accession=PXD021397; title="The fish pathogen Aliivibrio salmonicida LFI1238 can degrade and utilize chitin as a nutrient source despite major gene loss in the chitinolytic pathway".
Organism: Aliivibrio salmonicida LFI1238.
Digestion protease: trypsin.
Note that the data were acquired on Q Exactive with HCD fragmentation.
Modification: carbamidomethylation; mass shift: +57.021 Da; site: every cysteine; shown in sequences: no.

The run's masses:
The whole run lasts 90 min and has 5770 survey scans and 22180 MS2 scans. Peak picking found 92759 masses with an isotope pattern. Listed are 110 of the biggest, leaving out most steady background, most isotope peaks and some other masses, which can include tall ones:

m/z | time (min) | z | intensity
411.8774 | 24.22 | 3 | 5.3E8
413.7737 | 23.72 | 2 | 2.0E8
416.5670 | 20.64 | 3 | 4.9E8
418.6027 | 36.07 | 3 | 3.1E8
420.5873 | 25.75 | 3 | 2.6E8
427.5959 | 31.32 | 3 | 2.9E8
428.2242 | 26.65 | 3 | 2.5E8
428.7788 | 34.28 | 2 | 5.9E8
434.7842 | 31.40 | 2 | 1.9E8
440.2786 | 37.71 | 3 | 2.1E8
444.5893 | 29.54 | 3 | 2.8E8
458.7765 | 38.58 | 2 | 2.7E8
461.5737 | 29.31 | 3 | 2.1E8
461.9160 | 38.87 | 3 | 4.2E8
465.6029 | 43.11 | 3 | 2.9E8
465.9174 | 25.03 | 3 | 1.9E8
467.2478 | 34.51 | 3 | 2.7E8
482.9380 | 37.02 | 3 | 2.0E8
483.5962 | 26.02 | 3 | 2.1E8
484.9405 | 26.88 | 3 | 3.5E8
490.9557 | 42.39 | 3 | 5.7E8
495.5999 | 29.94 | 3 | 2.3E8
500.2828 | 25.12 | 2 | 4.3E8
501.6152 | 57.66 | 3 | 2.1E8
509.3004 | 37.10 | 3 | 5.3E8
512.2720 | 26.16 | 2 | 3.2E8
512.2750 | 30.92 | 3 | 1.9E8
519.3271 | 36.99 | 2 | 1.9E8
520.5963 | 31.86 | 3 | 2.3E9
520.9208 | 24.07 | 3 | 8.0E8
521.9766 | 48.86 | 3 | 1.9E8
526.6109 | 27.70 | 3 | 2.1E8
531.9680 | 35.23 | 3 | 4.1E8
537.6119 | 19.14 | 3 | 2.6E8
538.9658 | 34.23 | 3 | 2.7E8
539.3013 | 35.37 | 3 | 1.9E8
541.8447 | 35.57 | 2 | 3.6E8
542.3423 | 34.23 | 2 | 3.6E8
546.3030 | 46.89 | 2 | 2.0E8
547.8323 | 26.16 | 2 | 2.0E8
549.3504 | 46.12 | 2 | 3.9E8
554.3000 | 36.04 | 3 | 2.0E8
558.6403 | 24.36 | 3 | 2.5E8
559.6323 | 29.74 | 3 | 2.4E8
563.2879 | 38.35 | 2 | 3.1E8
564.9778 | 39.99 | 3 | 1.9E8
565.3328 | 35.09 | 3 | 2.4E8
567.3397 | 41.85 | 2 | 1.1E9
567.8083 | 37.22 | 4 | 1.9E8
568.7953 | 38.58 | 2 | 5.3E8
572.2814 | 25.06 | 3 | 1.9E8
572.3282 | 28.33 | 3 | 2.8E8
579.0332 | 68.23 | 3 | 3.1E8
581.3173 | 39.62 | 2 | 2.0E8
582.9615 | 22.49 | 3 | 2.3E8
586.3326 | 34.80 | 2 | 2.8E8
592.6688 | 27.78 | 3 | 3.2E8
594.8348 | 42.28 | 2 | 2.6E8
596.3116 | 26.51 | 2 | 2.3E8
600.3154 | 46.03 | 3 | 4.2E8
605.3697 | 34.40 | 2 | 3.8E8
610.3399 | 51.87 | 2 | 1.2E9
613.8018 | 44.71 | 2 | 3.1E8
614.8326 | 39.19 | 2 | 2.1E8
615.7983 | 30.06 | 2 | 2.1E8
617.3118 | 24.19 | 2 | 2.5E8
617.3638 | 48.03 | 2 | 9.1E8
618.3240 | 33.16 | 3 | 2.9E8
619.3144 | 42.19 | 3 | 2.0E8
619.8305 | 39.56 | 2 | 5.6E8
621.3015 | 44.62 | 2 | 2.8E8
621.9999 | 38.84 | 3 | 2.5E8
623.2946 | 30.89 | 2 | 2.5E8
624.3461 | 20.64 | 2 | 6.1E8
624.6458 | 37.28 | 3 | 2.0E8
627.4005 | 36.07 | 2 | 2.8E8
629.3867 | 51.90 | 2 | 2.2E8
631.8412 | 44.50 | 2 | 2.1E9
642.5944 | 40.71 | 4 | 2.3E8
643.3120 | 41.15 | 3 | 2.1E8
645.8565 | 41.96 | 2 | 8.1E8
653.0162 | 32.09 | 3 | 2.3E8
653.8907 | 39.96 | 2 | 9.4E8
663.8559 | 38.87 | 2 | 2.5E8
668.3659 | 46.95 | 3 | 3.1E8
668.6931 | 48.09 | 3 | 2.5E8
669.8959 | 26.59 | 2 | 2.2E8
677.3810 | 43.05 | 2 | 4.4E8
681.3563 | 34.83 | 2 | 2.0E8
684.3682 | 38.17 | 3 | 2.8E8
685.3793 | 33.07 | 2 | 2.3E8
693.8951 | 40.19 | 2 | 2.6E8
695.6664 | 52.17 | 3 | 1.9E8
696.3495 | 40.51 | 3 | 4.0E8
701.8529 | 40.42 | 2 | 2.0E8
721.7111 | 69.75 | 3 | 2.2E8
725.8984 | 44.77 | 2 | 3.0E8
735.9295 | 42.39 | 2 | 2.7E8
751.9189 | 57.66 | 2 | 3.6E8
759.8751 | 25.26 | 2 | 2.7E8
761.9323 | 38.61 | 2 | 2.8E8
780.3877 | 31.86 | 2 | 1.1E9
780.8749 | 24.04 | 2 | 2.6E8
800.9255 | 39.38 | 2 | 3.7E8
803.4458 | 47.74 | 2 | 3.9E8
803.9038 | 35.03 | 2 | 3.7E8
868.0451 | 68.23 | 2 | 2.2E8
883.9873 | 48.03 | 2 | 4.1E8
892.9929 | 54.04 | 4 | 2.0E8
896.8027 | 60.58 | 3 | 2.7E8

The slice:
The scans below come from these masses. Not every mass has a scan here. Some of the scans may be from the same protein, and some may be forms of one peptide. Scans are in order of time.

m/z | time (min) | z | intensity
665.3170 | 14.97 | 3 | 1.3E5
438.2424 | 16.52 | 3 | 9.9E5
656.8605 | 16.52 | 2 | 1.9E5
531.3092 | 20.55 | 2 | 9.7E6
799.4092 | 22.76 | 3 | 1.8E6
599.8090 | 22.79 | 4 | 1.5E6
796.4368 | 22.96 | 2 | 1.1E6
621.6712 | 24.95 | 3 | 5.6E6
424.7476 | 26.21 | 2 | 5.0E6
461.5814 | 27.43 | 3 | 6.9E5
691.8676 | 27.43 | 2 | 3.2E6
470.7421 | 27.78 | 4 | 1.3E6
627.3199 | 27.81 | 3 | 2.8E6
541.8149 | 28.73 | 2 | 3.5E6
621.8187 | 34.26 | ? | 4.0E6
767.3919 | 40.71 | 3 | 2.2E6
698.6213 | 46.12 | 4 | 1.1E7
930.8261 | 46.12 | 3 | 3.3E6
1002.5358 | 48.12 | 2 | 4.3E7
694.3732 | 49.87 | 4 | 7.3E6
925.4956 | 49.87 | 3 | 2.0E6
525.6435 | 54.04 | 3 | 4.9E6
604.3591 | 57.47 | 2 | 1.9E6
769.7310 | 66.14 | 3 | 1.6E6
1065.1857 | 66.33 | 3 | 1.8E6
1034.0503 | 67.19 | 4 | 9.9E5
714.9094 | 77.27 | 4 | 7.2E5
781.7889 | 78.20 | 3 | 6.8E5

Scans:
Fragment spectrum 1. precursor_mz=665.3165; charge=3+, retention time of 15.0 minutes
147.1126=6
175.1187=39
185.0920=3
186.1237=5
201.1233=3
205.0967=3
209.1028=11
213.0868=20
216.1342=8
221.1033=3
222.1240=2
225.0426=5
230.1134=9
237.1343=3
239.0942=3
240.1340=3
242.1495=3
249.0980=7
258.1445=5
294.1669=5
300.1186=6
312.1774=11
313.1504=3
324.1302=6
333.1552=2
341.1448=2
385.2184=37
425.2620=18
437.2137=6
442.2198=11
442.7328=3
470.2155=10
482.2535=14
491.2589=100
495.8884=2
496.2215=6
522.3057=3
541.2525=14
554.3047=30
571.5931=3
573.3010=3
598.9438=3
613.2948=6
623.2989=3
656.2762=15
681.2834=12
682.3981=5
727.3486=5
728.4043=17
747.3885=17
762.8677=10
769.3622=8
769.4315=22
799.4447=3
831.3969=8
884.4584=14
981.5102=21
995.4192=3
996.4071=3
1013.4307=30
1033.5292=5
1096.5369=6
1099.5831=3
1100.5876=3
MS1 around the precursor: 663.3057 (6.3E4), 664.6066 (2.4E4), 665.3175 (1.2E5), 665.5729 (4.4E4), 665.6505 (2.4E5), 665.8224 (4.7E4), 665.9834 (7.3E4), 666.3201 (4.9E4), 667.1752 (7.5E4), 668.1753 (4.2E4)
Matched peaks: y1 +R = 175.1187, y2 +H = 312.1774, y3 +I = 425.2620, y4 +E = 554.3047, y5 +K = 682.3981, y6 +S = 769.4315, y6^2 = 385.2184, y7 +D = 884.4584, y7^2 = 442.7328, y8 +P = 981.5102, y8^2 = 491.2589, y9 +D = 1096.5369, y10^2 +E = 613.2948, y12^2 +DI = 727.3486, y13^2 +A = 762.8677, y14^2 +H = 831.3969, b2 +FG = 205.0967, b3 +Q = 333.1552, b4 +H = 470.2155, b5 +A = 541.2525, b6 +D = 656.2762, b7 +I = 769.3622, b9 +ED = 1013.4307, y2-H2O = 294.1669, y8-H2O^2 = 482.2535, b9-H2O = 995.4192, b9-NH3 = 996.4071, a4 = 442.2198, int(DP-CO) = 185.0920, int(HA) = 209.1028, int(DP) = 213.0868, int(SK) = 216.1342, int(KE-H2O) = 240.1340, int(KE) = 258.1445, int(PDS) = 300.1186, int(HAD) = 324.1302, int(HADI) = 437.2137
Hits:
  FGQHADIEDPDSKEIHR - very strong, 99%
From: Small ribosomal subunit biogenesis GTPase RsgA (rsgA, B6EMR4)

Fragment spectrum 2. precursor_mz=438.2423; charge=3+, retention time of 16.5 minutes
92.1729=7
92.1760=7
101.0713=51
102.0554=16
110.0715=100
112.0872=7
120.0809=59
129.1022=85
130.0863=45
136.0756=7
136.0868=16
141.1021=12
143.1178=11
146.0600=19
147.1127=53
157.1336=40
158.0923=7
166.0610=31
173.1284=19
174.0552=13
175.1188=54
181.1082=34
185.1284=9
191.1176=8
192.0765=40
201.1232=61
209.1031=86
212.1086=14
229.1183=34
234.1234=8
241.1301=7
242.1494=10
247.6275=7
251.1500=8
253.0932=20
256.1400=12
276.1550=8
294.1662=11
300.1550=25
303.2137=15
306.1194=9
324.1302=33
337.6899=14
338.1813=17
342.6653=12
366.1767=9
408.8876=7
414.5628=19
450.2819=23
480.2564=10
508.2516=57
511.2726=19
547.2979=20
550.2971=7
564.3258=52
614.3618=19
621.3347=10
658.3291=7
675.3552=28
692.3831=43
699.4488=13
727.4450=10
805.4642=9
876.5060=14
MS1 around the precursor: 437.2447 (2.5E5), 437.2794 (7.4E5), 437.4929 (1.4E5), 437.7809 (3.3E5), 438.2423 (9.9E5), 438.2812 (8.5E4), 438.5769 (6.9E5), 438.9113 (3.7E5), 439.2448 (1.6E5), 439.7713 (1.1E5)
Matched peaks: y1 +R = 175.1188, y2 +K = 303.2137, y3 +F = 450.2819, y4 +N = 564.3258, y5 +Q = 692.3831, y6 +I = 805.4642, y7 +A = 876.5060, y10^3 +HDL = 414.5628, b2 +AH = 209.1031, b3 +D = 324.1302, b5 +LA = 508.2516, b6 +I = 621.3347, y1-NH3 = 158.0923, y4-NH3 = 547.2979, y5-NH3 = 675.3552, y5-NH3^2 = 338.1813, b3-H2O = 306.1194, a2 = 181.1082, a5 = 480.2564, int(LA-CO) = 157.1336, int(LA) = 185.1284, int(DL-CO) = 201.1232, int(DL) = 229.1183, int(IQ) = 242.1494, int(HD) = 253.0932, int(DLA) = 300.1550, int(HDL) = 366.1767, imm. Q = 101.0713, imm. H = 110.0715, imm. R-NH3 = 112.0872, imm. F = 120.0809
Hits:
  AHDLAIQNFKR - very strong, 99%
From: Dihydroorotate dehydrogenase (quinone) (pyrD, B6ELD1)

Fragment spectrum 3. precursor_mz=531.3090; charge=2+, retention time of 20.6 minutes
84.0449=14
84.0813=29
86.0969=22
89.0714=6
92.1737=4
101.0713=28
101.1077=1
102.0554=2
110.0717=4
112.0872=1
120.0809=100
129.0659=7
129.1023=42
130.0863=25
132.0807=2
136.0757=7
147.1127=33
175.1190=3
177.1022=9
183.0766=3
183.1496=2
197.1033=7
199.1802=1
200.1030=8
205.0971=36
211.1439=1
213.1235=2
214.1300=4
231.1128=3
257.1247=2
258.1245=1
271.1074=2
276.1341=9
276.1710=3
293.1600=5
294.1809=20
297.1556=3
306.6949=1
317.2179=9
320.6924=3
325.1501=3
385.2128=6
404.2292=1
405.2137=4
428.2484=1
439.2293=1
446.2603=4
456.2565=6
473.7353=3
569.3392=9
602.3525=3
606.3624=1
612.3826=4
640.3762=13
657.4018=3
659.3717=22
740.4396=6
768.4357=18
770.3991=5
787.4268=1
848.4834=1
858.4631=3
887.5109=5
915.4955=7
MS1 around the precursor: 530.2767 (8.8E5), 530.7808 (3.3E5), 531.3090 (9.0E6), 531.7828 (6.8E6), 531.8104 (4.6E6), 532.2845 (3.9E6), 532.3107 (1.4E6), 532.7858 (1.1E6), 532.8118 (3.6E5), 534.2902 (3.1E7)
Matched peaks: y1 +K = 147.1127, y2 +F = 294.1809, y5 +LAQ = 606.3624, y7 +IE = 848.4834, b2 +GR = 214.1300, b4 +IE = 456.2565, b5 +L = 569.3392, b6 +A = 640.3762, b6^2 = 320.6924, b7 +Q = 768.4357, b8 +F = 915.4955, y1-H2O = 129.1023, y1-NH3 = 130.0863, y3-H2O = 404.2292, y3-NH3 = 405.2137, b2-NH3 = 197.1033, b4-NH3 = 439.2293, b5-H2O^2 = 276.1710, a6 = 612.3826, a7 = 740.4396, a8 = 887.5109, int(AQ) = 200.1030, imm. E-H2O = 84.0449, imm. K-NH3 = 84.0813, imm. L/I = 86.0969, imm. Q = 101.0713, imm. K = 101.1077, imm. E = 102.0554, imm. R-NH3 = 112.0872, imm. F = 120.0809
Hits:
  GRIELAQFK - very strong, 99%
From: Protein phosphatase CheZ (cheZ, B6EJB8)
Further peaks fit a co-eluting peptide: FGAQGGVEGLK (2+), giving b2 = 205.0971, b3 = 276.1341, y3 = 317.2179, y4 = 446.2603, y6 = 602.3525, y7 = 659.3717, y8 = 787.4268, y9 = 858.4631

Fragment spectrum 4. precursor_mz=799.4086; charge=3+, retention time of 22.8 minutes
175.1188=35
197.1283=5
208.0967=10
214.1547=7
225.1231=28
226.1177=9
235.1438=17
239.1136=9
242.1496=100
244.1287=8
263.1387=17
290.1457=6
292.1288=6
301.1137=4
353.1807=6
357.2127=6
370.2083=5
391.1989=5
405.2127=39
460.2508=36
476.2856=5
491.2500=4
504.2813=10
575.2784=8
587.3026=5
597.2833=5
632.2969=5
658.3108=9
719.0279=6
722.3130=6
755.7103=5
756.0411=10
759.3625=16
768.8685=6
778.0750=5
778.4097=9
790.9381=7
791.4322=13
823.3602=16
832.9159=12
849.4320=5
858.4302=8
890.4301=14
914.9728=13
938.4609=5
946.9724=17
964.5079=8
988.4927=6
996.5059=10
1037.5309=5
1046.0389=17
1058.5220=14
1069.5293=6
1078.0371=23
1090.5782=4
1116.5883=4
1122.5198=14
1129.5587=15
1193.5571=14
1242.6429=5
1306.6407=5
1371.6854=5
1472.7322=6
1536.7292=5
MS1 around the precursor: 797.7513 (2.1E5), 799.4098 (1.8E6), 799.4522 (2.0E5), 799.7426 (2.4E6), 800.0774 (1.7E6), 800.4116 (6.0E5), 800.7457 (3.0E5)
Matched peaks: y1 +R = 175.1188, y2 +D = 290.1457, y4 +AV = 460.2508, y5 +D = 575.2784, y6 +M(ox) = 722.3130, y7 +T = 823.3602, y10 +GNK = 1122.5198, y11 +A = 1193.5571, y11^2 = 597.2833, y12 +I = 1306.6407, y14 +TE = 1536.7292, y14^2 = 768.8685, y15^2 +K = 832.9159, y16^2 +D = 890.4301, y17^2 +I = 946.9724, y18^2 +V = 996.5059, y19^2 +Y = 1078.0371, y19^3 = 719.0279, b2 +LQ = 242.1496, b3 +Y = 405.2127, b4 +V = 504.2813, b9 = 1090.5782, y6-CH4SO = 658.3108, y7-CH4SO = 759.3625, y10-CH4SO = 1058.5220, y11-CH4SO = 1129.5587, y12-CH4SO = 1242.6429, y13-CH4SO = 1371.6854, y14-CH4SO = 1472.7322, y16-CH4SO^2 = 858.4302, y17-CH4SO^2 = 914.9728, y17-NH3^2 = 938.4609, y18-CH4SO^2 = 964.5079, y19-CH4SO^2 = 1046.0389, y19-NH3^2 = 1069.5293, b2-NH3 = 225.1231, a2 = 214.1547, a4 = 476.2856, p-CH4SO^3 = 778.0750, int(YV-CO) = 235.1438, int(DK) = 244.1287, int(YV) = 263.1387, int(QY) = 292.1288, int(IDK) = 357.2127, int(QYV) = 391.1989, int(YVID) = 491.2500, p-CH4SO^3 M+1 = 778.4097
Hits:
  LQYVIDKTEIAGNKTM(ox)DAVDR - very strong, 99%
From: Protein phosphatase CheZ (cheZ, B6EJB8)

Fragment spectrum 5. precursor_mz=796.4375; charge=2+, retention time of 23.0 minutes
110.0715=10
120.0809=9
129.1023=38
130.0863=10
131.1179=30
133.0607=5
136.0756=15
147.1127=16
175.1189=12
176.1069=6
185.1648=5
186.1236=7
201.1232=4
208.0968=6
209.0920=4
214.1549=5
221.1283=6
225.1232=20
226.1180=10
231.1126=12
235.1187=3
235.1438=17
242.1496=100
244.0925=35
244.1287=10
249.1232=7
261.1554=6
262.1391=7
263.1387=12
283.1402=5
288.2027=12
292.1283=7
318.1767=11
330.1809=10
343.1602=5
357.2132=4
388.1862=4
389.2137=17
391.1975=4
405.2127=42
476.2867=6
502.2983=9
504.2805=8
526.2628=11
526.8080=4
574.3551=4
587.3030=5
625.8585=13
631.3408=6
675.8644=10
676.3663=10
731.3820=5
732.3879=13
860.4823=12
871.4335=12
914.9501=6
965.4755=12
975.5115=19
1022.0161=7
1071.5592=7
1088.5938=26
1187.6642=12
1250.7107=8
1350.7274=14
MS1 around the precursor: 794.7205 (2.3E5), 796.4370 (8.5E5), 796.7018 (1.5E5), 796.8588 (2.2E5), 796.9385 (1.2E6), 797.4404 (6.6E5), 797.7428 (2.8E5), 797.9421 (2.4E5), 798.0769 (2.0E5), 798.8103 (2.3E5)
Compared with scan 4, the neutral mass is about 804.34 Da lighter. The peaks in common include scan 4's b2, b3 and b4. Moved by the same mass, divided by the ion's charge: scan 4's y10 to 318.1767 (y3 here), y11 to 389.2137 (y4 here), y12 to 502.2983 (y5 here), y19^2 to 675.8644 (y12^2 here).
Matched peaks: y1 +K = 147.1127, y2 +N = 261.1554, y3 +G = 318.1767, y4 +A = 389.2137, y5 +I = 502.2983, y6 +E = 631.3408, y9 +DKT = 975.5115, y10 +I = 1088.5938, y11 +V = 1187.6642, y12 +Y = 1350.7274, y12^2 = 675.8644, b2 +LQ = 242.1496, b3 +Y = 405.2127, b4 +V = 504.2805, b6 +ID = 732.3879, b7 +K = 860.4823, y1-H2O = 129.1023, y1-NH3 = 130.0863, y2-NH3 = 244.1287, y10-NH3 = 1071.5592, y13-NH3^2 = 731.3820, b2-NH3 = 225.1232, b3-NH3 = 388.1862, a2 = 214.1549, a4 = 476.2867, int(YV-CO) = 235.1438, int(YV) = 263.1387, int(QY) = 292.1283, int(IDK) = 357.2132, int(QYV) = 391.1975, imm. Y = 136.0756, y12^2 M+1 = 676.3663
Hits:
  LQYVIDKTEIAGNK - very strong, 99%
From: Protein phosphatase CheZ (cheZ, B6EJB8)

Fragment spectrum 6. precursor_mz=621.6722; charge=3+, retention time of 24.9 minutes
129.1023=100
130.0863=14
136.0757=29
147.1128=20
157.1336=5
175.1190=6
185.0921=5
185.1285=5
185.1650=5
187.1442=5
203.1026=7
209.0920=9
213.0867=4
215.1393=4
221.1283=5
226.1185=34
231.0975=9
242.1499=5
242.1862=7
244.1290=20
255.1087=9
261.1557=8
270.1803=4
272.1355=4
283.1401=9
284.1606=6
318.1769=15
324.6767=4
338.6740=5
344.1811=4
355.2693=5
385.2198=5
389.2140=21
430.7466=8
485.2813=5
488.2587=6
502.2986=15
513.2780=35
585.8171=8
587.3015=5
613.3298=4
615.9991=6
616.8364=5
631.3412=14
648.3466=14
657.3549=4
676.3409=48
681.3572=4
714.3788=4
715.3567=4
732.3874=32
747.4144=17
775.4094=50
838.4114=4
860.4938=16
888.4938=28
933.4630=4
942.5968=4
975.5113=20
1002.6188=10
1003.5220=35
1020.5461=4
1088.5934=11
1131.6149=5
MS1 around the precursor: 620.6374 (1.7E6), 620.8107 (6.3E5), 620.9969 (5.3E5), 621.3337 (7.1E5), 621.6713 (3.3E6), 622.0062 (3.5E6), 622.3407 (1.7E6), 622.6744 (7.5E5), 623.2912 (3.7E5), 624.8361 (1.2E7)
Against scan 5, this peptide measures about 271.13 Da heavier. Shared peaks include that scan's y1, y2, y3, y4, y5, y6, y9 and y10. Moved by the same mass: that scan's b2 to 513.2780 (b4 here), b3 to 676.3409 (b5 here), b4 to 775.4094 (b6 here), b6 to 1003.5220 (b8 here), b7 to 1131.6149 (b9 here).
Matched peaks: y1 +K = 147.1128, y2 +N = 261.1557, y3 +G = 318.1769, y4 +A = 389.2140, y5 +I = 502.2986, y6 +E = 631.3412, y7 +T = 732.3874, y8^2 +K = 430.7466, y9 +D = 975.5113, y9^2 = 488.2587, y10 +I = 1088.5934, b2 +DR = 272.1355, b3 +L = 385.2198, b4 +Q = 513.2780, b5 +Y = 676.3409, b5^2 = 338.6740, b6 +V = 775.4094, b7 +I = 888.4938, b8 +D = 1003.5220, b9 +K = 1131.6149, b10^2 +T = 616.8364, b11^2 +E = 681.3572, y1-H2O = 129.1023, y1-NH3 = 130.0863, y2-NH3 = 244.1290, y6-H2O = 613.3298, y7-H2O = 714.3788, y7-NH3 = 715.3567, y11-NH3^2 = 585.8171, b2-NH3 = 255.1087, a4 = 485.2813, a5 = 648.3466, a6 = 747.4144, a7 = 860.4938, p-NH3^3 = 615.9991, int(IA-CO) = 157.1336, int(IA) = 185.1285, int(TE-CO) = 203.1026, int(TE-H2O) = 213.0867, int(TE) = 231.0975, int(LQ) = 242.1499, int(TEI) = 344.1811, imm. Y = 136.0757
Hits:
  DRLQYVIDKTEIAGNK - very strong, 99%
From: Protein phosphatase CheZ (cheZ, B6EJB8)

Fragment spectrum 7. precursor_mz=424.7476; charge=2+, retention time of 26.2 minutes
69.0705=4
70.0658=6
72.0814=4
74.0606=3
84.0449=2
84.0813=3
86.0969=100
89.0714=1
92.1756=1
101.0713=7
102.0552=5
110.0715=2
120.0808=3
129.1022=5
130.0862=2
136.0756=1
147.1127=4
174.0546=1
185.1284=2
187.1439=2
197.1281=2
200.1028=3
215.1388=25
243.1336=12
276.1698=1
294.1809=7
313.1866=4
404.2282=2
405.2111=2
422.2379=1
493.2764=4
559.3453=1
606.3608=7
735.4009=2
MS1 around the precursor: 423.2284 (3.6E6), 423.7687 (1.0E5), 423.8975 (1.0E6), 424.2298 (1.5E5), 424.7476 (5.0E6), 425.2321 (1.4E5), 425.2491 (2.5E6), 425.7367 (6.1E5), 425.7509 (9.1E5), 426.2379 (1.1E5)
Relative to scan 3, the neutral mass is about 213.12 Da lighter. Shared peaks include that scan's y1, y2 and y5. Shifted by that mass: scan 3's b4 to 243.1336 (b2 here).
Matched peaks: y1 +K = 147.1127, y2 +F = 294.1809, y3 +Q = 422.2379, y4 +A = 493.2764, y5 +L = 606.3608, y6 +E = 735.4009, b2 +IE = 243.1336, y1-H2O = 129.1022, y1-NH3 = 130.0862, y2-H2O = 276.1698, y3-H2O = 404.2282, y3-NH3 = 405.2111, a2 = 215.1388, int(LA) = 185.1284, int(AQ) = 200.1028, int(LAQ) = 313.1866, imm. E-H2O = 84.0449, imm. K-NH3 = 84.0813, imm. L/I = 86.0969, imm. Q = 101.0713, imm. E = 102.0552, imm. F = 120.0808
Hits:
  IELAQFK - very strong, 99%
From: Protein phosphatase CheZ (cheZ, B6EJB8)

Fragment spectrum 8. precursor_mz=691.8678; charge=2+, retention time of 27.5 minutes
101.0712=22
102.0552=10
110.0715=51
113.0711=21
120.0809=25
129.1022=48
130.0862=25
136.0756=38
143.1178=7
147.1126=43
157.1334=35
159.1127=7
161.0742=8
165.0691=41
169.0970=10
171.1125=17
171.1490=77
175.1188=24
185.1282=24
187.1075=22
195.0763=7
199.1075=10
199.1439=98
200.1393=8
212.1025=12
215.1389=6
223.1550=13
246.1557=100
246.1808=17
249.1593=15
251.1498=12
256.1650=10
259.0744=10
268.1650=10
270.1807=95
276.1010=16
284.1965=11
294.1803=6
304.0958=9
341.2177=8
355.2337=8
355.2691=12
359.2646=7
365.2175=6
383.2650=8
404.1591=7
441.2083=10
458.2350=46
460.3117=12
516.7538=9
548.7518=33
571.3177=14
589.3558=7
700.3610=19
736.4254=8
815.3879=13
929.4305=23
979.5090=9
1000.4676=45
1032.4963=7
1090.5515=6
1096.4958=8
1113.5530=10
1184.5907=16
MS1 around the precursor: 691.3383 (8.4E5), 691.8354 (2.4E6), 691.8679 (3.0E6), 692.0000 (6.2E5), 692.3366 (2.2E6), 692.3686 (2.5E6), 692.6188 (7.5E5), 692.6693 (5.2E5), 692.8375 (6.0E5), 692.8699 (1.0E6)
Matched peaks: y1 +R = 175.1188, y2 +A = 246.1557, y4 +PD = 458.2350, y5 +I = 571.3177, y6 +E = 700.3610, y7 +D = 815.3879, y8 +N = 929.4305, y9 +A = 1000.4676, y10 +I = 1113.5530, y11 +A = 1184.5907, b2 +VV = 199.1439, b3 +A = 270.1807, b4 +I = 383.2650, y4-NH3 = 441.2083, a2 = 171.1490, a4 = 355.2691, int(VA-CO) = 143.1178, int(AI-CO) = 157.1334, int(VA) = 171.1125, int(AI) = 185.1282, int(AIA) = 256.1650, int(VAI) = 284.1965, int(VAIA) = 355.2337, imm. E = 102.0552
Hits:
  VVAIANDEIPDAR - very strong, 99%
From: Protein phosphatase CheZ (cheZ, B6EJB8)

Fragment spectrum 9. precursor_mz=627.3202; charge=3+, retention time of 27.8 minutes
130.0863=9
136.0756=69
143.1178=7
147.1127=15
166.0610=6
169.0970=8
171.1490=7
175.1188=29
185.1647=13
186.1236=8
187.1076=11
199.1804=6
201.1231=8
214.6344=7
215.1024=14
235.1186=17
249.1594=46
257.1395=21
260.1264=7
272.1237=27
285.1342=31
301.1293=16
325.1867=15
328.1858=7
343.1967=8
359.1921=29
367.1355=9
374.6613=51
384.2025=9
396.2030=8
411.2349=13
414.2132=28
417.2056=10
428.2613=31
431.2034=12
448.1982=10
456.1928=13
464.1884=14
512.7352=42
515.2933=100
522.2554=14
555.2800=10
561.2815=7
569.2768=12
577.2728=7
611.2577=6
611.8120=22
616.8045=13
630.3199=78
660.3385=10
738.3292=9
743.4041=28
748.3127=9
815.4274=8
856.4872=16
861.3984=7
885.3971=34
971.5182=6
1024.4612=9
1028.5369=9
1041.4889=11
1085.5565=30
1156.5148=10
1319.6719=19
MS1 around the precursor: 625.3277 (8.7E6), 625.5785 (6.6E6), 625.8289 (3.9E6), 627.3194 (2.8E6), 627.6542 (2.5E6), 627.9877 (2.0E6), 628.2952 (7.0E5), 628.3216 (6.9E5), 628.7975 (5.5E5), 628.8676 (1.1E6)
Matched peaks: y1 +R = 175.1188, y4 +PGV = 428.2613, y4^2 = 214.6344, y5 +S = 515.2933, y6 +D = 630.3199, y7 +I = 743.4041, y8 +L = 856.4872, y9 +D = 971.5182, y10 +G = 1028.5369, y11 +G = 1085.5565, y12^2 +H = 611.8120, y13 +P = 1319.6719, y13^2 = 660.3385, b3 +LYH = 414.2132, b4 +F = 561.2815, b9 = 1024.4612, b9^2 = 512.7352, b10^2 +L = 569.2768, y4-NH3 = 411.2349, b3-H2O = 396.2030, a2 = 249.1594, int(PH) = 235.1186, int(HF-CO) = 257.1395, int(HF) = 285.1342, int(YH) = 301.1293, int(HGGD) = 367.1355, int(YHF) = 448.1982, int(PHGGD) = 464.1884, int(PHGGDL) = 577.2728, imm. Y = 136.0756
Hits:
  LYHFPHGGDLIDSPGVR - very strong, 99%
From: Small ribosomal subunit biogenesis GTPase RsgA (rsgA, B6EMR4)

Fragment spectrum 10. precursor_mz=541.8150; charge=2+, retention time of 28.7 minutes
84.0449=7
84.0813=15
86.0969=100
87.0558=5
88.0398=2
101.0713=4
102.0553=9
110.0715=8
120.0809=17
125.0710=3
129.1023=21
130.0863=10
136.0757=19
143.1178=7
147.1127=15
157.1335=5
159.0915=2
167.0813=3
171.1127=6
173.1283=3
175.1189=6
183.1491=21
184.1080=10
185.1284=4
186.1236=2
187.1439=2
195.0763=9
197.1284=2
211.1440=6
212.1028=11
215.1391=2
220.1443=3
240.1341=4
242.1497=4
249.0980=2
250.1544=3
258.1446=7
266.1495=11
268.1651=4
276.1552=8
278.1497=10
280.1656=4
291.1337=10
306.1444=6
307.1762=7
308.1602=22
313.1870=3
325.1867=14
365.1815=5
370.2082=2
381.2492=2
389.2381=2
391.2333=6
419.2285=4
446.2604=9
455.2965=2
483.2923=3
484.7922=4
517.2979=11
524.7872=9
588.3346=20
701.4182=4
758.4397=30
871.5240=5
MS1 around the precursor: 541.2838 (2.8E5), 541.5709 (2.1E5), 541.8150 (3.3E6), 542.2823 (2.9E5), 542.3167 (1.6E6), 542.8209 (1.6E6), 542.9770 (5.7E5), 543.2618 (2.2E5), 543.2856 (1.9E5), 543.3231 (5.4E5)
Matched peaks: y1 +K = 147.1127, y2 +E = 276.1552, y3 +L = 389.2381, y4 +G = 446.2604, y5 +A = 517.2979, y6 +A = 588.3346, y7 +L = 701.4182, y8 +G = 758.4397, y9 +I = 871.5240, y10^2 +P = 484.7922, b2 +NP = 212.1028, b3 +I = 325.1867, y1-H2O = 129.1023, y1-NH3 = 130.0863, y2-H2O = 258.1446, b2-NH3 = 195.0763, b3-H2O = 307.1762, b3-NH3 = 308.1602, b4-NH3 = 365.1815, a1 = 87.0558, a2 = 184.1080, int(IG-CO) = 143.1178, int(LA-CO) = 157.1335, int(IG) = 171.1127, int(PI-CO) = 183.1491, int(LA) = 185.1284, int(PI) = 211.1440, int(GLA) = 242.1497, int(PIG) = 268.1651, int(GLAA) = 313.1870, int(PIGL) = 381.2492, imm. E-H2O = 84.0449, imm. K-NH3 = 84.0813, imm. L/I = 86.0969, imm. E = 102.0553
Hits:
  NPIGLAAGLEK - very strong, 99%
From: Dihydroorotate dehydrogenase (quinone) (pyrD, B6ELD1)

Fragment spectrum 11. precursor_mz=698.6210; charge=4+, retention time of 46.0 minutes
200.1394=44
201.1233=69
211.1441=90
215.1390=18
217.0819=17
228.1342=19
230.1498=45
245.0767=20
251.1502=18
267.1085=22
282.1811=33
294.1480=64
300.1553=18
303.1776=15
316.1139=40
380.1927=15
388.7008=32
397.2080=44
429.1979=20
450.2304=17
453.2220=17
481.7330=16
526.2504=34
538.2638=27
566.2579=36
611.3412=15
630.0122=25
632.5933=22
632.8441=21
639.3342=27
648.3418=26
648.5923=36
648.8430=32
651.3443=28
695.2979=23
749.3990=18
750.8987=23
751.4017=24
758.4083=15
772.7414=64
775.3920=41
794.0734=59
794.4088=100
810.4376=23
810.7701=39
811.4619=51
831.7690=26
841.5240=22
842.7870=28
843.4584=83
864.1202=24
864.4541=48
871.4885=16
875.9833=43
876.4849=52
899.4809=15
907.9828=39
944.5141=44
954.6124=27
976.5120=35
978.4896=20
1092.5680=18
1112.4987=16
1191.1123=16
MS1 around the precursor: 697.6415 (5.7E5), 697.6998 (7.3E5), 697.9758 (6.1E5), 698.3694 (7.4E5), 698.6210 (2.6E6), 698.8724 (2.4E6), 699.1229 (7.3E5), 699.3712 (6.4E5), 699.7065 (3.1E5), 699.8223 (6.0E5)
Matched peaks: y2 +M(ox)K = 294.1480, y12^2 = 758.4083, y14^2 +GL = 843.4584, y15^2 +E = 907.9828, y16^3 +H = 651.3443, y20^3 = 794.0734, y21^3 +I = 831.7690, y22^3 +P = 864.1202, y22^4 = 648.3418, b2 +SL = 201.1233, b9 = 976.5120, y2-CH4SO = 230.1498, y12-H2O^2 = 749.3990, y14-CH4SO^2 = 811.4619, y15-CH4SO^2 = 875.9833, int(PIA) = 282.1811, int(IAD) = 300.1553, int(ADE) = 316.1139, int(ELH) = 380.1927, int(PIAD) = 397.2080, int(IADE) = 429.1979, int(PIADE) = 526.2504, int(PIADEL) = 639.3342, y22^4 M+1 = 648.5923, y22^4 M+2 = 648.8430, y20^3 M+1 = 794.4088, y22^3 M+1 = 864.4541, y15-CH4SO^2 M+1 = 876.4849
Hits:
  SLPIADELHEGLLQVRPQWNSLM(ox)K with an M+1 precursor - strong, 85%
From: Protein phosphatase CheZ (cheZ, B6EJB8)

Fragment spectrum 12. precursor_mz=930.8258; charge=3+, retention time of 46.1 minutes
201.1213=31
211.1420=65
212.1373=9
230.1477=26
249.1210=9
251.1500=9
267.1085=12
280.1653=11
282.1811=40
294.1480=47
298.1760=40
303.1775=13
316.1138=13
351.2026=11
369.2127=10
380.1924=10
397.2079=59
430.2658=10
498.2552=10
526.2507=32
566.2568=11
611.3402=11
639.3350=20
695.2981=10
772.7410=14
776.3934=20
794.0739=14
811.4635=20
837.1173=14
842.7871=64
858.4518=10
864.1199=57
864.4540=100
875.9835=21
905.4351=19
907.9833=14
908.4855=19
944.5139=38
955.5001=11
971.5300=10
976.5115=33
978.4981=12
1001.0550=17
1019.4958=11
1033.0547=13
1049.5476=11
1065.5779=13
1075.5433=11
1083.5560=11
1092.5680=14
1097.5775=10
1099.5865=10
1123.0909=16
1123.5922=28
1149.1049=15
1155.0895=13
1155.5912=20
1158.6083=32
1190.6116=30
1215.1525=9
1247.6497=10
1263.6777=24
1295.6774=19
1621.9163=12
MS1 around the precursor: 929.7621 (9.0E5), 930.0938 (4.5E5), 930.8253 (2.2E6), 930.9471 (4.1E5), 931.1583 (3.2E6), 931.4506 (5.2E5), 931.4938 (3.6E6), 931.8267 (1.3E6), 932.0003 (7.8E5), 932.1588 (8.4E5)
Matched peaks: y2 +M(ox)K = 294.1480, y8 = 1019.4958, y15^2 = 907.9833, y17^2 +LH = 1033.0547, y18^2 +E = 1097.5775, y19^2 +D = 1155.0895, y20^2 +A = 1190.6116, y22^2 +PI = 1295.6774, y22^3 = 864.1199, b2 +SL = 201.1213, b3 +P = 298.1760, b9 = 976.5115, b20^2 = 1149.1049, y2-CH4SO = 230.1477, y4-CH4SO = 430.2658, y7-CH4SO = 858.4518, y8-CH4SO = 955.5001, y14-CH4SO = 1621.9163, y15-CH4SO^2 = 875.9835, y17-CH4SO^2 = 1001.0550, y18-CH4SO^2 = 1065.5779, y19-CH4SO^2 = 1123.0909, y20-CH4SO^2 = 1158.6083, y22-CH4SO^2 = 1263.6777, b3-H2O = 280.1653, int(PIA) = 282.1811, int(ADE) = 316.1138, int(ELH) = 380.1924, int(PIAD) = 397.2079, int(PIADE) = 526.2507, int(PIADEL) = 639.3350, y22^3 M+1 = 864.4540, y15^2 M+1 = 908.4855, y19-CH4SO^2 M+1 = 1123.5922, y19^2 M+1 = 1155.5912
Hits:
  SLPIADELHEGLLQVRPQWNSLM(ox)K - strong, 90%
From: Protein phosphatase CheZ (cheZ, B6EJB8)

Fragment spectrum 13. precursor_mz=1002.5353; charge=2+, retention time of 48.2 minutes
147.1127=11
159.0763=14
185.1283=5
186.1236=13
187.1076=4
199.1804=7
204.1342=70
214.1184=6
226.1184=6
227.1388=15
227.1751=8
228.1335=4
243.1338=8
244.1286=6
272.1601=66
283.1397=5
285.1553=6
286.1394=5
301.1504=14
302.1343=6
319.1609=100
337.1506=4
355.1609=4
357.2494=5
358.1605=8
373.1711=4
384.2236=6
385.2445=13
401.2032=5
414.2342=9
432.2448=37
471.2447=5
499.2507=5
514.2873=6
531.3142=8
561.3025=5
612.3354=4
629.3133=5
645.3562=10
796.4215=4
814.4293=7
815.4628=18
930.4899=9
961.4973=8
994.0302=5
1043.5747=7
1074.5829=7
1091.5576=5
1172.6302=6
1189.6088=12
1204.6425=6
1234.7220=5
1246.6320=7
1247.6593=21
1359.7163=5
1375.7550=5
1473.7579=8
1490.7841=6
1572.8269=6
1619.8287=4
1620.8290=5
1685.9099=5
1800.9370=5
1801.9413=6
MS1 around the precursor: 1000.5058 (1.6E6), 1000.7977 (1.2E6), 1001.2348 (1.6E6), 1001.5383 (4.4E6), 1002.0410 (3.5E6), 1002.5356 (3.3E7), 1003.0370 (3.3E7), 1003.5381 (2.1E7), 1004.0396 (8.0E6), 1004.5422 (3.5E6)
Matched peaks: no assignments
Hits: none found

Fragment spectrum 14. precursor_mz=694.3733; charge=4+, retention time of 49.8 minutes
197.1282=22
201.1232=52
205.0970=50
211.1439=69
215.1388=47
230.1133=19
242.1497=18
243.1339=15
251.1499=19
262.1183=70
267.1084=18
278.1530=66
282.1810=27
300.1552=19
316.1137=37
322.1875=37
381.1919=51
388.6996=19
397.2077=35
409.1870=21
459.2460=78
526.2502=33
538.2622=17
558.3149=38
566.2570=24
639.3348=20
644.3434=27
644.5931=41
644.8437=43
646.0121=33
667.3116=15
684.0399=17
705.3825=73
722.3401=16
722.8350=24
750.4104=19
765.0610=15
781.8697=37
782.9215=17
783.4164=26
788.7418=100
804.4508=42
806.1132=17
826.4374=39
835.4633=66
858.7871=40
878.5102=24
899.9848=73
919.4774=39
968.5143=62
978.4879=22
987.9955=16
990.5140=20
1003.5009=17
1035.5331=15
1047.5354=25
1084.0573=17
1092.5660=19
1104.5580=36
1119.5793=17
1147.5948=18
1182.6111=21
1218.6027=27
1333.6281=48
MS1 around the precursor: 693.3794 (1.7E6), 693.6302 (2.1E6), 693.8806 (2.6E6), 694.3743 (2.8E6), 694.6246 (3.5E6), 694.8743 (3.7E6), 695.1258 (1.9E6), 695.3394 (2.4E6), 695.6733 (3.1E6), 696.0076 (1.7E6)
Compared with scan 12, the neutral mass is about 15.99 Da lighter. The peaks in common include that scan's b2. Moved by the same mass, divided by the ion's charge: that scan's y2 to 278.1530, y8 to 1003.5009, y15^2 to 899.9848, y20^2 to 1182.6111, y22^3 to 858.7871.
Matched peaks: y2 +MK = 278.1530, y8 = 1003.5009, y12^2 = 750.4104, y14^2 +GL = 835.4633, y15^2 +E = 899.9848, y16^2 +H = 968.5143, y16^3 = 646.0121, y19^3 +DEL = 765.0610, y20^2 +A = 1182.6111, y20^3 = 788.7418, y21^3 +I = 826.4374, y22^3 +P = 858.7871, y22^4 = 644.3434, b2 +SL = 201.1232, int(PIA) = 282.1810, int(IAD) = 300.1552, int(ADE) = 316.1137, int(PIAD) = 397.2077, int(PIADE) = 526.2502, int(PIADEL) = 639.3348, y22^4 M+1 = 644.5931, y22^4 M+2 = 644.8437
Hits:
  SLPIADELHEGLLQVRPQWNSLMK - strong, 90%
From: Protein phosphatase CheZ (cheZ, B6EJB8)
Further peaks fit a co-eluting peptide: GFGFITQDNGGADVFVHFR (3+), giving b2 = 205.0970, b3 = 262.1183, y2 = 322.1875, b4 = 409.1870, y3 = 459.2460, y4 = 558.3149, y5 = 705.3825, y6 = 804.4508, y7 = 919.4774, y8 = 990.5140, y9 = 1047.5354, y10 = 1104.5580, y11 = 1218.6027, y12 = 1333.6281

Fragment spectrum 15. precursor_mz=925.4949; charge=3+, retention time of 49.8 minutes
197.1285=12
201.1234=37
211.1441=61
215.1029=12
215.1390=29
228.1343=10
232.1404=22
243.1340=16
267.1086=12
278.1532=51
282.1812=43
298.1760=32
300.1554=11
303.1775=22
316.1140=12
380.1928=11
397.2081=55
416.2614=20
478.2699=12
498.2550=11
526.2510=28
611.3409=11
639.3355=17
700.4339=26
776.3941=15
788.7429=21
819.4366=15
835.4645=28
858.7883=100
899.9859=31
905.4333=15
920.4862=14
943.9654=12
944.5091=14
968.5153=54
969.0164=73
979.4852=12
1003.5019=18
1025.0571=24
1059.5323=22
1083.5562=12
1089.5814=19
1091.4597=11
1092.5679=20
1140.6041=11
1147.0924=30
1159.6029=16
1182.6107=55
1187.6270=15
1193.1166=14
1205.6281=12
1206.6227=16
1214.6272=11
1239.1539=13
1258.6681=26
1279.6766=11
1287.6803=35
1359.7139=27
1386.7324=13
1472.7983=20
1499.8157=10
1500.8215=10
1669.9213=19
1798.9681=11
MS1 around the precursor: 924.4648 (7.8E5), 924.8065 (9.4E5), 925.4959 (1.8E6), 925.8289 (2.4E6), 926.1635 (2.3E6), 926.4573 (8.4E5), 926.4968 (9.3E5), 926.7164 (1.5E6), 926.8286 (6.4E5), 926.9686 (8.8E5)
Same neutral mass as scan 14, at another charge and at about the same time. Recurring here: that scan's b2, y2, y8, y14^2, y15^2, y16^2, y20^2 and y22^3.
Matched peaks: y2 +MK = 278.1532, y4 +SL = 478.2699, y8 = 1003.5019, y9 +R = 1159.6029, y10 +V = 1258.6681, y11 +Q = 1386.7324, y12 +L = 1499.8157, y14 +GL = 1669.9213, y14^2 = 835.4645, y15 +E = 1798.9681, y15^2 = 899.9859, y16^2 +H = 968.5153, y17^2 +L = 1025.0571, y18^2 +E = 1089.5814, y19^2 +D = 1147.0924, y20^2 +A = 1182.6107, y21^2 +I = 1239.1539, y22^2 +P = 1287.6803, y22^3 = 858.7883, b2 +SL = 201.1234, b3 +P = 298.1760, int(PIA) = 282.1812, int(IAD) = 300.1554, int(ADE) = 316.1140, int(ELH) = 380.1928, int(PIAD) = 397.2081, int(PIADE) = 526.2510, int(PIADEL) = 639.3355, y16^2 M+1 = 969.0164, y12 M+1 = 1500.8215
Hits:
  SLPIADELHEGLLQVRPQWNSLMK - very strong, 99%
From: Protein phosphatase CheZ (cheZ, B6EJB8)

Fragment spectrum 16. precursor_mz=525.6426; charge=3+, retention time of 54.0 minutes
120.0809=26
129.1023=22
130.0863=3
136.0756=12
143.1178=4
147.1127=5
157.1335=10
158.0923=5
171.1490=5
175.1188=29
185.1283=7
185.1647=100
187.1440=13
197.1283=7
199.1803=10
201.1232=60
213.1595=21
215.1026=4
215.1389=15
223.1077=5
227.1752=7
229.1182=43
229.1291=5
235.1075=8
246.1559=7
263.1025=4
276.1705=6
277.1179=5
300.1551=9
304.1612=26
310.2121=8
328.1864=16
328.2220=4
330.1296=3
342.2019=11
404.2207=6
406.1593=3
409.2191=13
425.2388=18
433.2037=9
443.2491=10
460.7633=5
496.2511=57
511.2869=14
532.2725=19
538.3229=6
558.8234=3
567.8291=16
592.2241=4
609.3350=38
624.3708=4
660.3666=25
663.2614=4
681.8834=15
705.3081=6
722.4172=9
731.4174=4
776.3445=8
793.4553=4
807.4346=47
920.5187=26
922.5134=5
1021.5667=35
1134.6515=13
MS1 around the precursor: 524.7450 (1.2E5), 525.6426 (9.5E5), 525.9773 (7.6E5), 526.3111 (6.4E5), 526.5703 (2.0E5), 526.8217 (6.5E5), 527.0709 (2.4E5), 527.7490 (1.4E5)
Matched peaks: y1 +R = 175.1188, y2 +E = 304.1612, y3 +E = 433.2037, y4 +V = 532.2725, y5 +K = 660.3666, y6 +F = 807.4346, y6^2 = 404.2207, y7 +L = 920.5187, y7^2 = 460.7633, y8 +T = 1021.5667, y8^2 = 511.2869, y9 +L = 1134.6515, y9^2 = 567.8291, y10^2 +I = 624.3708, y11^2 +D = 681.8834, y12^2 +V = 731.4174, b2 +LV = 213.1595, b3 +D = 328.1864, y1-NH3 = 158.0923, y9-H2O^2 = 558.8234, y12-H2O^2 = 722.4172, a2 = 185.1647, int(LT-CO) = 187.1440, int(LT-H2O) = 197.1283, int(IL-CO) = 199.1803, int(DI-CO) = 201.1232, int(VD) = 215.1026, int(LT) = 215.1389, int(IL) = 227.1752, int(DI) = 229.1182, int(FK) = 276.1705, int(ILT-H2O) = 310.2121, int(ILT) = 328.2220, int(DIL) = 342.2019, int(DILT) = 443.2491, imm. F = 120.0809
Hits:
  LVDILTLFKVEER - very strong, 99%
From: Protein phosphatase CheZ (cheZ, B6EJB8)

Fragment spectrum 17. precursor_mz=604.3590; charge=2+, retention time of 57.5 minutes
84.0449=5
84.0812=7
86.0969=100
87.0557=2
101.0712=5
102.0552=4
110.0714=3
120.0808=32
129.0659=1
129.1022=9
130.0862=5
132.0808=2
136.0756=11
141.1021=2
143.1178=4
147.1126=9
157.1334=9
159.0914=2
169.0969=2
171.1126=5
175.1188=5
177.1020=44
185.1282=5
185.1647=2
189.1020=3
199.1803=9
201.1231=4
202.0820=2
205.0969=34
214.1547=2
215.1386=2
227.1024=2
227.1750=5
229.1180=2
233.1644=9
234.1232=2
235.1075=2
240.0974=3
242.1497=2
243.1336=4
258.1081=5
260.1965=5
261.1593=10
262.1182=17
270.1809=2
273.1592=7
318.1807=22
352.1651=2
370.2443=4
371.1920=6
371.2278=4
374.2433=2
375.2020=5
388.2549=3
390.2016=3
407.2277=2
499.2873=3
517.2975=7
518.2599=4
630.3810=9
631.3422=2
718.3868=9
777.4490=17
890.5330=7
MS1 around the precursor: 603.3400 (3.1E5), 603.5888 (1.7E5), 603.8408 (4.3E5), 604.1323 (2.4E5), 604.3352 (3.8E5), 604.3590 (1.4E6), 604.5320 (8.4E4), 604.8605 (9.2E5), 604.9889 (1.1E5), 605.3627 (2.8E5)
Matched peaks: y1 +K = 147.1126, y2 +I = 260.1965, y3 +Q = 388.2549, y4 +E = 517.2975, y5 +L = 630.3810, y6 +F = 777.4490, y7 +L = 890.5330, b2 +GF = 205.0969, b3 +L = 318.1807, y1-H2O = 129.1022, y1-NH3 = 130.0862, y3-H2O = 370.2443, y3-NH3 = 371.2278, y4-H2O = 499.2873, a2 = 177.1020, int(LL-CO) = 199.1803, int(QI-CO) = 214.1547, int(LE-CO) = 215.1386, int(LL) = 227.1750, int(FL-CO) = 233.1644, int(EQ-H2O) = 240.0974, int(QI) = 242.1497, int(LE) = 243.1336, int(EQ) = 258.1081, int(FL) = 261.1593, int(LEQ) = 371.1920, int(FLL) = 374.2433, int(FLE) = 390.2016, int(FLEQ) = 518.2599, imm. E-H2O = 84.0449, imm. K-NH3 = 84.0812, imm. L/I = 86.0969, imm. Q = 101.0712, imm. E = 102.0552, imm. F = 120.0808
Hits:
  GFLLFLEQIK - very strong, 99%
From: Protein Smg homolog (smg, B6EP24)

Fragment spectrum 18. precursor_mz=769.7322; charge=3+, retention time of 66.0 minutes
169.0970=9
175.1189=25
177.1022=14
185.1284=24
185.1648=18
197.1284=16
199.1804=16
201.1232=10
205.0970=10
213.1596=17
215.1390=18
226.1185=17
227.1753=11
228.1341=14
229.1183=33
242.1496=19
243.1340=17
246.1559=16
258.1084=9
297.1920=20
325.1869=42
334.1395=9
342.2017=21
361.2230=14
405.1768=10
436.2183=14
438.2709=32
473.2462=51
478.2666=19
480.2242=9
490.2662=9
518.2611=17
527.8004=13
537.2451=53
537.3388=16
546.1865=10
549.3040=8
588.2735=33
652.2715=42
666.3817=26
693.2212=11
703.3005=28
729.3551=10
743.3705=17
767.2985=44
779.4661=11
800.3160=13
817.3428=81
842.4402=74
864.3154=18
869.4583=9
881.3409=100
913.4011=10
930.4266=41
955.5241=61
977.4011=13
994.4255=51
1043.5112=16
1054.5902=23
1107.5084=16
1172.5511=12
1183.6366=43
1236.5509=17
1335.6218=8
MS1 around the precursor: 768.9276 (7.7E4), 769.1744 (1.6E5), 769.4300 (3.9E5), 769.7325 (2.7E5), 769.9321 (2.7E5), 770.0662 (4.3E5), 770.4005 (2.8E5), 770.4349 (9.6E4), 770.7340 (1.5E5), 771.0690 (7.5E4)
Matched peaks: no assignments
Hits: unidentified

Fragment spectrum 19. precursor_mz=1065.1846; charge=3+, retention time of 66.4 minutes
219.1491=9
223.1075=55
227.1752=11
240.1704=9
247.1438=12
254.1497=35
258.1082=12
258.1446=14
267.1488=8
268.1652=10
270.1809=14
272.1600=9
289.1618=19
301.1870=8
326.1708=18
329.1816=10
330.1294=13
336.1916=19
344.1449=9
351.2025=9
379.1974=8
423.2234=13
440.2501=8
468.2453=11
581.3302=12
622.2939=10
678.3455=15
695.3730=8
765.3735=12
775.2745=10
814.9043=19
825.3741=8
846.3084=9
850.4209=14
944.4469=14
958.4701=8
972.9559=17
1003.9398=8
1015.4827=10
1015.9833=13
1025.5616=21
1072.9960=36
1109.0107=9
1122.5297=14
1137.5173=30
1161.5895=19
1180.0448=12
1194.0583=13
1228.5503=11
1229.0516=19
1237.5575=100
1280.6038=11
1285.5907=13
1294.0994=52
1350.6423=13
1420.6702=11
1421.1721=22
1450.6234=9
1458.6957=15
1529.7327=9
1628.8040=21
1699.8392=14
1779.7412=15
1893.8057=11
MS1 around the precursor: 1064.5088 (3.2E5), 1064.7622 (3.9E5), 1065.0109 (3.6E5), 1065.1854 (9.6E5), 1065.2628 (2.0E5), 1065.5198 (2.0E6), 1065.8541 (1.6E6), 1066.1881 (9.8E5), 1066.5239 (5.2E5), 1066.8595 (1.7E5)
Matched peaks: y2 +GF = 223.1075, y3 +L = 336.1916, y4 +S = 423.2234, b3 +AEG = 258.1082, b5 +PI = 468.2453, b6 +L = 581.3302, b7 +N = 695.3730, b13 = 1458.6957, b14 +A = 1529.7327, b14^2 = 765.3735, b15 +V = 1628.8040, b15^2 = 814.9043, b16 +A = 1699.8392, b16^2 = 850.4209, b19^2 +SQD = 1015.4827, b20^2 +D = 1072.9960, b21^2 +V = 1122.5297, b22^2 +D = 1180.0448, b23^2 +D = 1237.5575, b24^2 +L = 1294.0994, b25^2 +L = 1350.6423, b7-NH3 = 678.3455, b23-H2O^2 = 1228.5503, b23-NH3^2 = 1229.0516, b24-NH3^2 = 1285.5907, b27-H2O^2 = 1420.6702, b27-NH3^2 = 1421.1721, a5 = 440.2501, int(IL) = 227.1752, int(LAS-H2O) = 254.1497, int(VAS) = 258.1446, int(GPI) = 268.1652, int(LAS) = 272.1600, int(AVAS) = 329.1816, int(DDV) = 330.1294, int(DDL) = 344.1449, b19^2 M+1 = 1015.9833
Hits:
  AEGPILNPHEREDAVASQDDVDDLLASLGF - very strong, 99%
From: Protein phosphatase CheZ (cheZ, B6EJB8)

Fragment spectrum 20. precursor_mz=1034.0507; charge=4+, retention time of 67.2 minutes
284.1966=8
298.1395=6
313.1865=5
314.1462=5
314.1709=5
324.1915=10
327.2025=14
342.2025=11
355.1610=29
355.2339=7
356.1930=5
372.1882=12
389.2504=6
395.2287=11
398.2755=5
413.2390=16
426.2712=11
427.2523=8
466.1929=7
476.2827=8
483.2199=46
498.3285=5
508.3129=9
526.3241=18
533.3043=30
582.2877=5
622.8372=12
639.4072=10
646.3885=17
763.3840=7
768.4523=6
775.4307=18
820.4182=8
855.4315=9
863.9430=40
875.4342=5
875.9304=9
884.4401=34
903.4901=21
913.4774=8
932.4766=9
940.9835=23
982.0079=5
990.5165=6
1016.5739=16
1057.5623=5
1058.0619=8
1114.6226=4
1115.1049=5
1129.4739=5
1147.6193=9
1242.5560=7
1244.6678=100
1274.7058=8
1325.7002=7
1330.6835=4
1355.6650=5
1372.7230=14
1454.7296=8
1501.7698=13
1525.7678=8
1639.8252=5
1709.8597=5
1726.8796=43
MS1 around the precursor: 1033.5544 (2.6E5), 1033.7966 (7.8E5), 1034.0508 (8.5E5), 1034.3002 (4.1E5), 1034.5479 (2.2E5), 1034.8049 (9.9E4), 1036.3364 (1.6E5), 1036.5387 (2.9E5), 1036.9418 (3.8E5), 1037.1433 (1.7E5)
Matched peaks: y3 +LTR = 389.2504, y4 +S = 476.2827, y5 +G = 533.3043, y6 +I = 646.3885, y7 +E = 775.4307, y8 +Q = 903.4901, y9 +L = 1016.5739, y10 +M = 1147.6193, y11 +P = 1244.6678, y11^2 = 622.8372, y12 +Q = 1372.7230, y13 +E = 1501.7698, y15 +PQ = 1726.8796, y15^2 = 863.9430, y16^2 +V = 913.4774, b3 +ELV = 342.2025, b4 +A = 413.2390, b5 +L = 526.3241, b6 +L = 639.4072, b7 +E = 768.4523, b12 = 1325.7002, b13 +E = 1454.7296, b14 +A = 1525.7678, b14^2 = 763.3840, b15 +N = 1639.8252, b15^2 = 820.4182, b16^2 +Q = 884.4401, b17^2 +L = 940.9835, b18^2 +V = 990.5165, y15-NH3 = 1709.8597, y15-NH3^2 = 855.4315, b3-H2O = 324.1915, b4-H2O = 395.2287, b5-H2O = 508.3129, b16-H2O^2 = 875.4342, b16-NH3^2 = 875.9304, b17-NH3^2 = 932.4766, b18-NH3^2 = 982.0079, a5 = 498.3285, int(LVA) = 284.1966, int(ANQ) = 314.1462, int(AALA) = 327.2025, int(PQE) = 355.1610, int(LVAA) = 355.2339, int(NQL) = 356.1930, int(ALLE) = 427.2523, int(PQEQ) = 483.2199
Hits:
  ELVALLEDGKQEEANQLVAALAVPQEQPMLQEIGSLTR with an M+2 precursor - very strong, 99%
From: Protein phosphatase CheZ (cheZ, B6EJB8)

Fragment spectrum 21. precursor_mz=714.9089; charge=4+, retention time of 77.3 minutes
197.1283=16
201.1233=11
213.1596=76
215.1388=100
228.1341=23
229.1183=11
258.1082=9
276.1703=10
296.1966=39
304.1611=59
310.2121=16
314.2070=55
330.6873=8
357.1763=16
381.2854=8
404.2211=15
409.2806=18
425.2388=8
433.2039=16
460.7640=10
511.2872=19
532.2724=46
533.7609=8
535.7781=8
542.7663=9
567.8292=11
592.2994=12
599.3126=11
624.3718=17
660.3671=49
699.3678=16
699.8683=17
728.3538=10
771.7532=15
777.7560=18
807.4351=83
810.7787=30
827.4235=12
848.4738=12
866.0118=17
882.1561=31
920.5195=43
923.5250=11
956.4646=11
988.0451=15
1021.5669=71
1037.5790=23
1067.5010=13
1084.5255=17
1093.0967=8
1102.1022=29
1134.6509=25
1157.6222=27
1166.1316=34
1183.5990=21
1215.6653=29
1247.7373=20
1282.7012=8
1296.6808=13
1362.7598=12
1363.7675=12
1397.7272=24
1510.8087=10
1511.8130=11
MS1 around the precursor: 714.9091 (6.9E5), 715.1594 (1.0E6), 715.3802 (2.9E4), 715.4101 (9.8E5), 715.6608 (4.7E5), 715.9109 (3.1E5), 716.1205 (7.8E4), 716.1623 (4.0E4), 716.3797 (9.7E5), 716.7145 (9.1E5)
Relative to scan 16, the neutral mass is about 1281.70 Da heavier. Recurring here: that scan's y6^2, y7, y7^2, y8, y8^2, y9, y9^2 and y10^2.
Matched peaks: y2 +ER = 304.1611, y3 +E = 433.2039, y4 +V = 532.2724, y5 +K = 660.3671, y5^2 = 330.6873, y6 +F = 807.4351, y6^2 = 404.2211, y7 +L = 920.5195, y7^2 = 460.7640, y8 +T = 1021.5669, y8^2 = 511.2872, y9 +L = 1134.6509, y9^2 = 567.8292, y10 +I = 1247.7373, y10^2 = 624.3718, y11 +D = 1362.7598, y14^2 +RLV = 866.0118, y15^2 +D = 923.5250, y16^2 +E = 988.0451, y17^2 +V = 1037.5790, y18^2 +E = 1102.1022, y19^2 +Q = 1166.1316, y19^3 = 777.7560, y20^2 +V = 1215.6653, y20^3 = 810.7787, y21^3 +L = 848.4738, y22^3 +T = 882.1561, b2 +VI = 213.1596, b3 +T = 314.2070, b11 = 1282.7012, y18-H2O^2 = 1093.0967, y19-NH3^2 = 1157.6222, b3-H2O = 296.1966, b4-H2O = 409.2806, int(IT-H2O) = 197.1283, int(EV-CO) = 201.1233, int(IT) = 215.1388, int(VQ) = 228.1341, int(EV) = 229.1183, int(QE) = 258.1082, int(FK) = 276.1703, int(VQE) = 357.1763, y11 M+1 = 1363.7675
Hits:
  VITLVQEVEDRLVDILTLFKVEER - very strong, 99%
From: Protein phosphatase CheZ (cheZ, B6EJB8)

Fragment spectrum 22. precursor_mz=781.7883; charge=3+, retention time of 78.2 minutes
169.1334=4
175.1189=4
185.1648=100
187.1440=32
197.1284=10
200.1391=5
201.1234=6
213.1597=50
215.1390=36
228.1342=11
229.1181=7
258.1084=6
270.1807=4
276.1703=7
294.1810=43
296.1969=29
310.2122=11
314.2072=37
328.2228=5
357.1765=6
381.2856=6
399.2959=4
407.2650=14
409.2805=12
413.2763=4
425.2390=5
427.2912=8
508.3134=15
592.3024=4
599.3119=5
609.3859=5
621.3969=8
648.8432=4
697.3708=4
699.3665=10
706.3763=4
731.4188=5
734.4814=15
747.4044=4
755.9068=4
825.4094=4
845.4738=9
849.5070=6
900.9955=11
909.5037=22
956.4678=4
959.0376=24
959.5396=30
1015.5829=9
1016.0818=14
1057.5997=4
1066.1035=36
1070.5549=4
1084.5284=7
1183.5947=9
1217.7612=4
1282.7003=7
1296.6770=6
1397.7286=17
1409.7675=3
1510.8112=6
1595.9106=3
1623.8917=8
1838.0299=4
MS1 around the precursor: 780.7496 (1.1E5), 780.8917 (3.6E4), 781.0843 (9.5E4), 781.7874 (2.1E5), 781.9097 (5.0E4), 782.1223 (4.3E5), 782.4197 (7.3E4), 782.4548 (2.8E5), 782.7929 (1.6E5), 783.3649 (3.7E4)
Against scan 21, this peptide measures about 513.26 Da lighter. The peaks in common include that scan's b2, b3 and b11. Moved by the same mass: scan 21's y7 to 407.2650 (y3 here), y8 to 508.3134 (y4 here), y9 to 621.3969 (y5 here), y10 to 734.4814 (y6 here), y11 to 849.5070 (y7 here).
Matched peaks: y2 +FK = 294.1810, y3 +L = 407.2650, y4 +T = 508.3134, y5 +L = 621.3969, y6 +I = 734.4814, y7 +D = 849.5070, y10 +RLV = 1217.7612, y10^2 = 609.3859, y12^2 +ED = 731.4188, y14^2 +EV = 845.4738, y15^2 +Q = 909.5037, y16^2 +V = 959.0376, y17^2 +L = 1015.5829, y18^2 +T = 1066.1035, b2 +VI = 213.1597, b3 +T = 314.2072, b4 +L = 427.2912, b11 = 1282.7003, y2-H2O = 276.1703, y15-NH3^2 = 900.9955, y18-NH3^2 = 1057.5997, b3-H2O = 296.1969, b4-H2O = 409.2805, a2 = 185.1648, a4 = 399.2959, int(IT-CO) = 187.1440, int(IT-H2O) = 197.1284, int(VQ-CO) = 200.1391, int(EV-CO) = 201.1234, int(IT) = 215.1390, int(VQ) = 228.1342, int(EV) = 229.1181, int(QE) = 258.1084, int(ITL-H2O) = 310.2122, int(ITL) = 328.2228, int(VQE) = 357.1765, y16^2 M+1 = 959.5396, y17^2 M+1 = 1016.0818
Hits:
  VITLVQEVEDRLVDILTLFK - very strong, 99%
From: Protein phosphatase CheZ (cheZ, B6EJB8)

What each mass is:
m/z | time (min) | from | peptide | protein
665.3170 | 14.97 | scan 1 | FGQHADIEDPDSKEIHR | rsgA
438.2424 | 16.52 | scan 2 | AHDLAIQNFKR | pyrD
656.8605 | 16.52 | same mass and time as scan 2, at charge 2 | AHDLAIQNFKR | pyrD
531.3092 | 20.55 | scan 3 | GRIELAQFK | cheZ
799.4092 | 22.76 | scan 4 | LQYVIDKTEIAGNKTM(ox)DAVDR | cheZ
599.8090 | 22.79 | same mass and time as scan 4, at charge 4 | LQYVIDKTEIAGNKTM(ox)DAVDR | cheZ
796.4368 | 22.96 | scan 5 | LQYVIDKTEIAGNK | cheZ
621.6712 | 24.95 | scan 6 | DRLQYVIDKTEIAGNK | cheZ
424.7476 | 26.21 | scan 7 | IELAQFK | cheZ
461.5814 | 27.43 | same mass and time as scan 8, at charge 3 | VVAIANDEIPDAR | cheZ
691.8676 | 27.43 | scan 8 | VVAIANDEIPDAR | cheZ
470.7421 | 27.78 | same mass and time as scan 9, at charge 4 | LYHFPHGGDLIDSPGVR | rsgA
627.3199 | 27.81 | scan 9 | LYHFPHGGDLIDSPGVR | rsgA
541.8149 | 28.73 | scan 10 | NPIGLAAGLEK | pyrD
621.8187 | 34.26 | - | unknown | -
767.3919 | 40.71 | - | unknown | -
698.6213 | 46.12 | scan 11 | SLPIADELHEGLLQVRPQWNSLM(ox)K with an M+1 precursor | cheZ
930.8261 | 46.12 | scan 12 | SLPIADELHEGLLQVRPQWNSLM(ox)K | cheZ
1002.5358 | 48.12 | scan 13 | unknown | -
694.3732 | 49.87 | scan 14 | SLPIADELHEGLLQVRPQWNSLMK | cheZ
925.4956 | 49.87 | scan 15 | SLPIADELHEGLLQVRPQWNSLMK | cheZ
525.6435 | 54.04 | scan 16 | LVDILTLFKVEER | cheZ
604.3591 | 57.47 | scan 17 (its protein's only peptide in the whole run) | GFLLFLEQIK | smg (rests on one peptide)
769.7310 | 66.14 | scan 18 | unknown | -
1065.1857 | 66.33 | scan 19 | AEGPILNPHEREDAVASQDDVDDLLASLGF | cheZ
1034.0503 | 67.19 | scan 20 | ELVALLEDGKQEEANQLVAALAVPQEQPMLQEIGSLTR with an M+2 precursor | cheZ
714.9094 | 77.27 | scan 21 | VITLVQEVEDRLVDILTLFKVEER | cheZ
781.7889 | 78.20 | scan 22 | VITLVQEVEDRLVDILTLFK | cheZ

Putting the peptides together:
- Scans 1 and 9: 2 peptides of Small ribosomal subunit biogenesis GTPase RsgA (rsgA, B6EMR4). These scans cover residues 49-65 and 254-270 of its 351 residues.
- Scans 2 and 10: 2 peptides of Dihydroorotate dehydrogenase (quinone) (pyrD, B6ELD1). These scans cover residues 18-28 and 56-66 of its 336 residues.
- Scans 3, 4, 5, 6, 7, 8, 11, 12, 14, 15, 16, 19, 20, 21 and 22: 12 peptides of Protein phosphatase CheZ (cheZ, B6EJB8). These scans cover residues 9-46, 61-129, 173-196 and 210-239 of its 239 residues.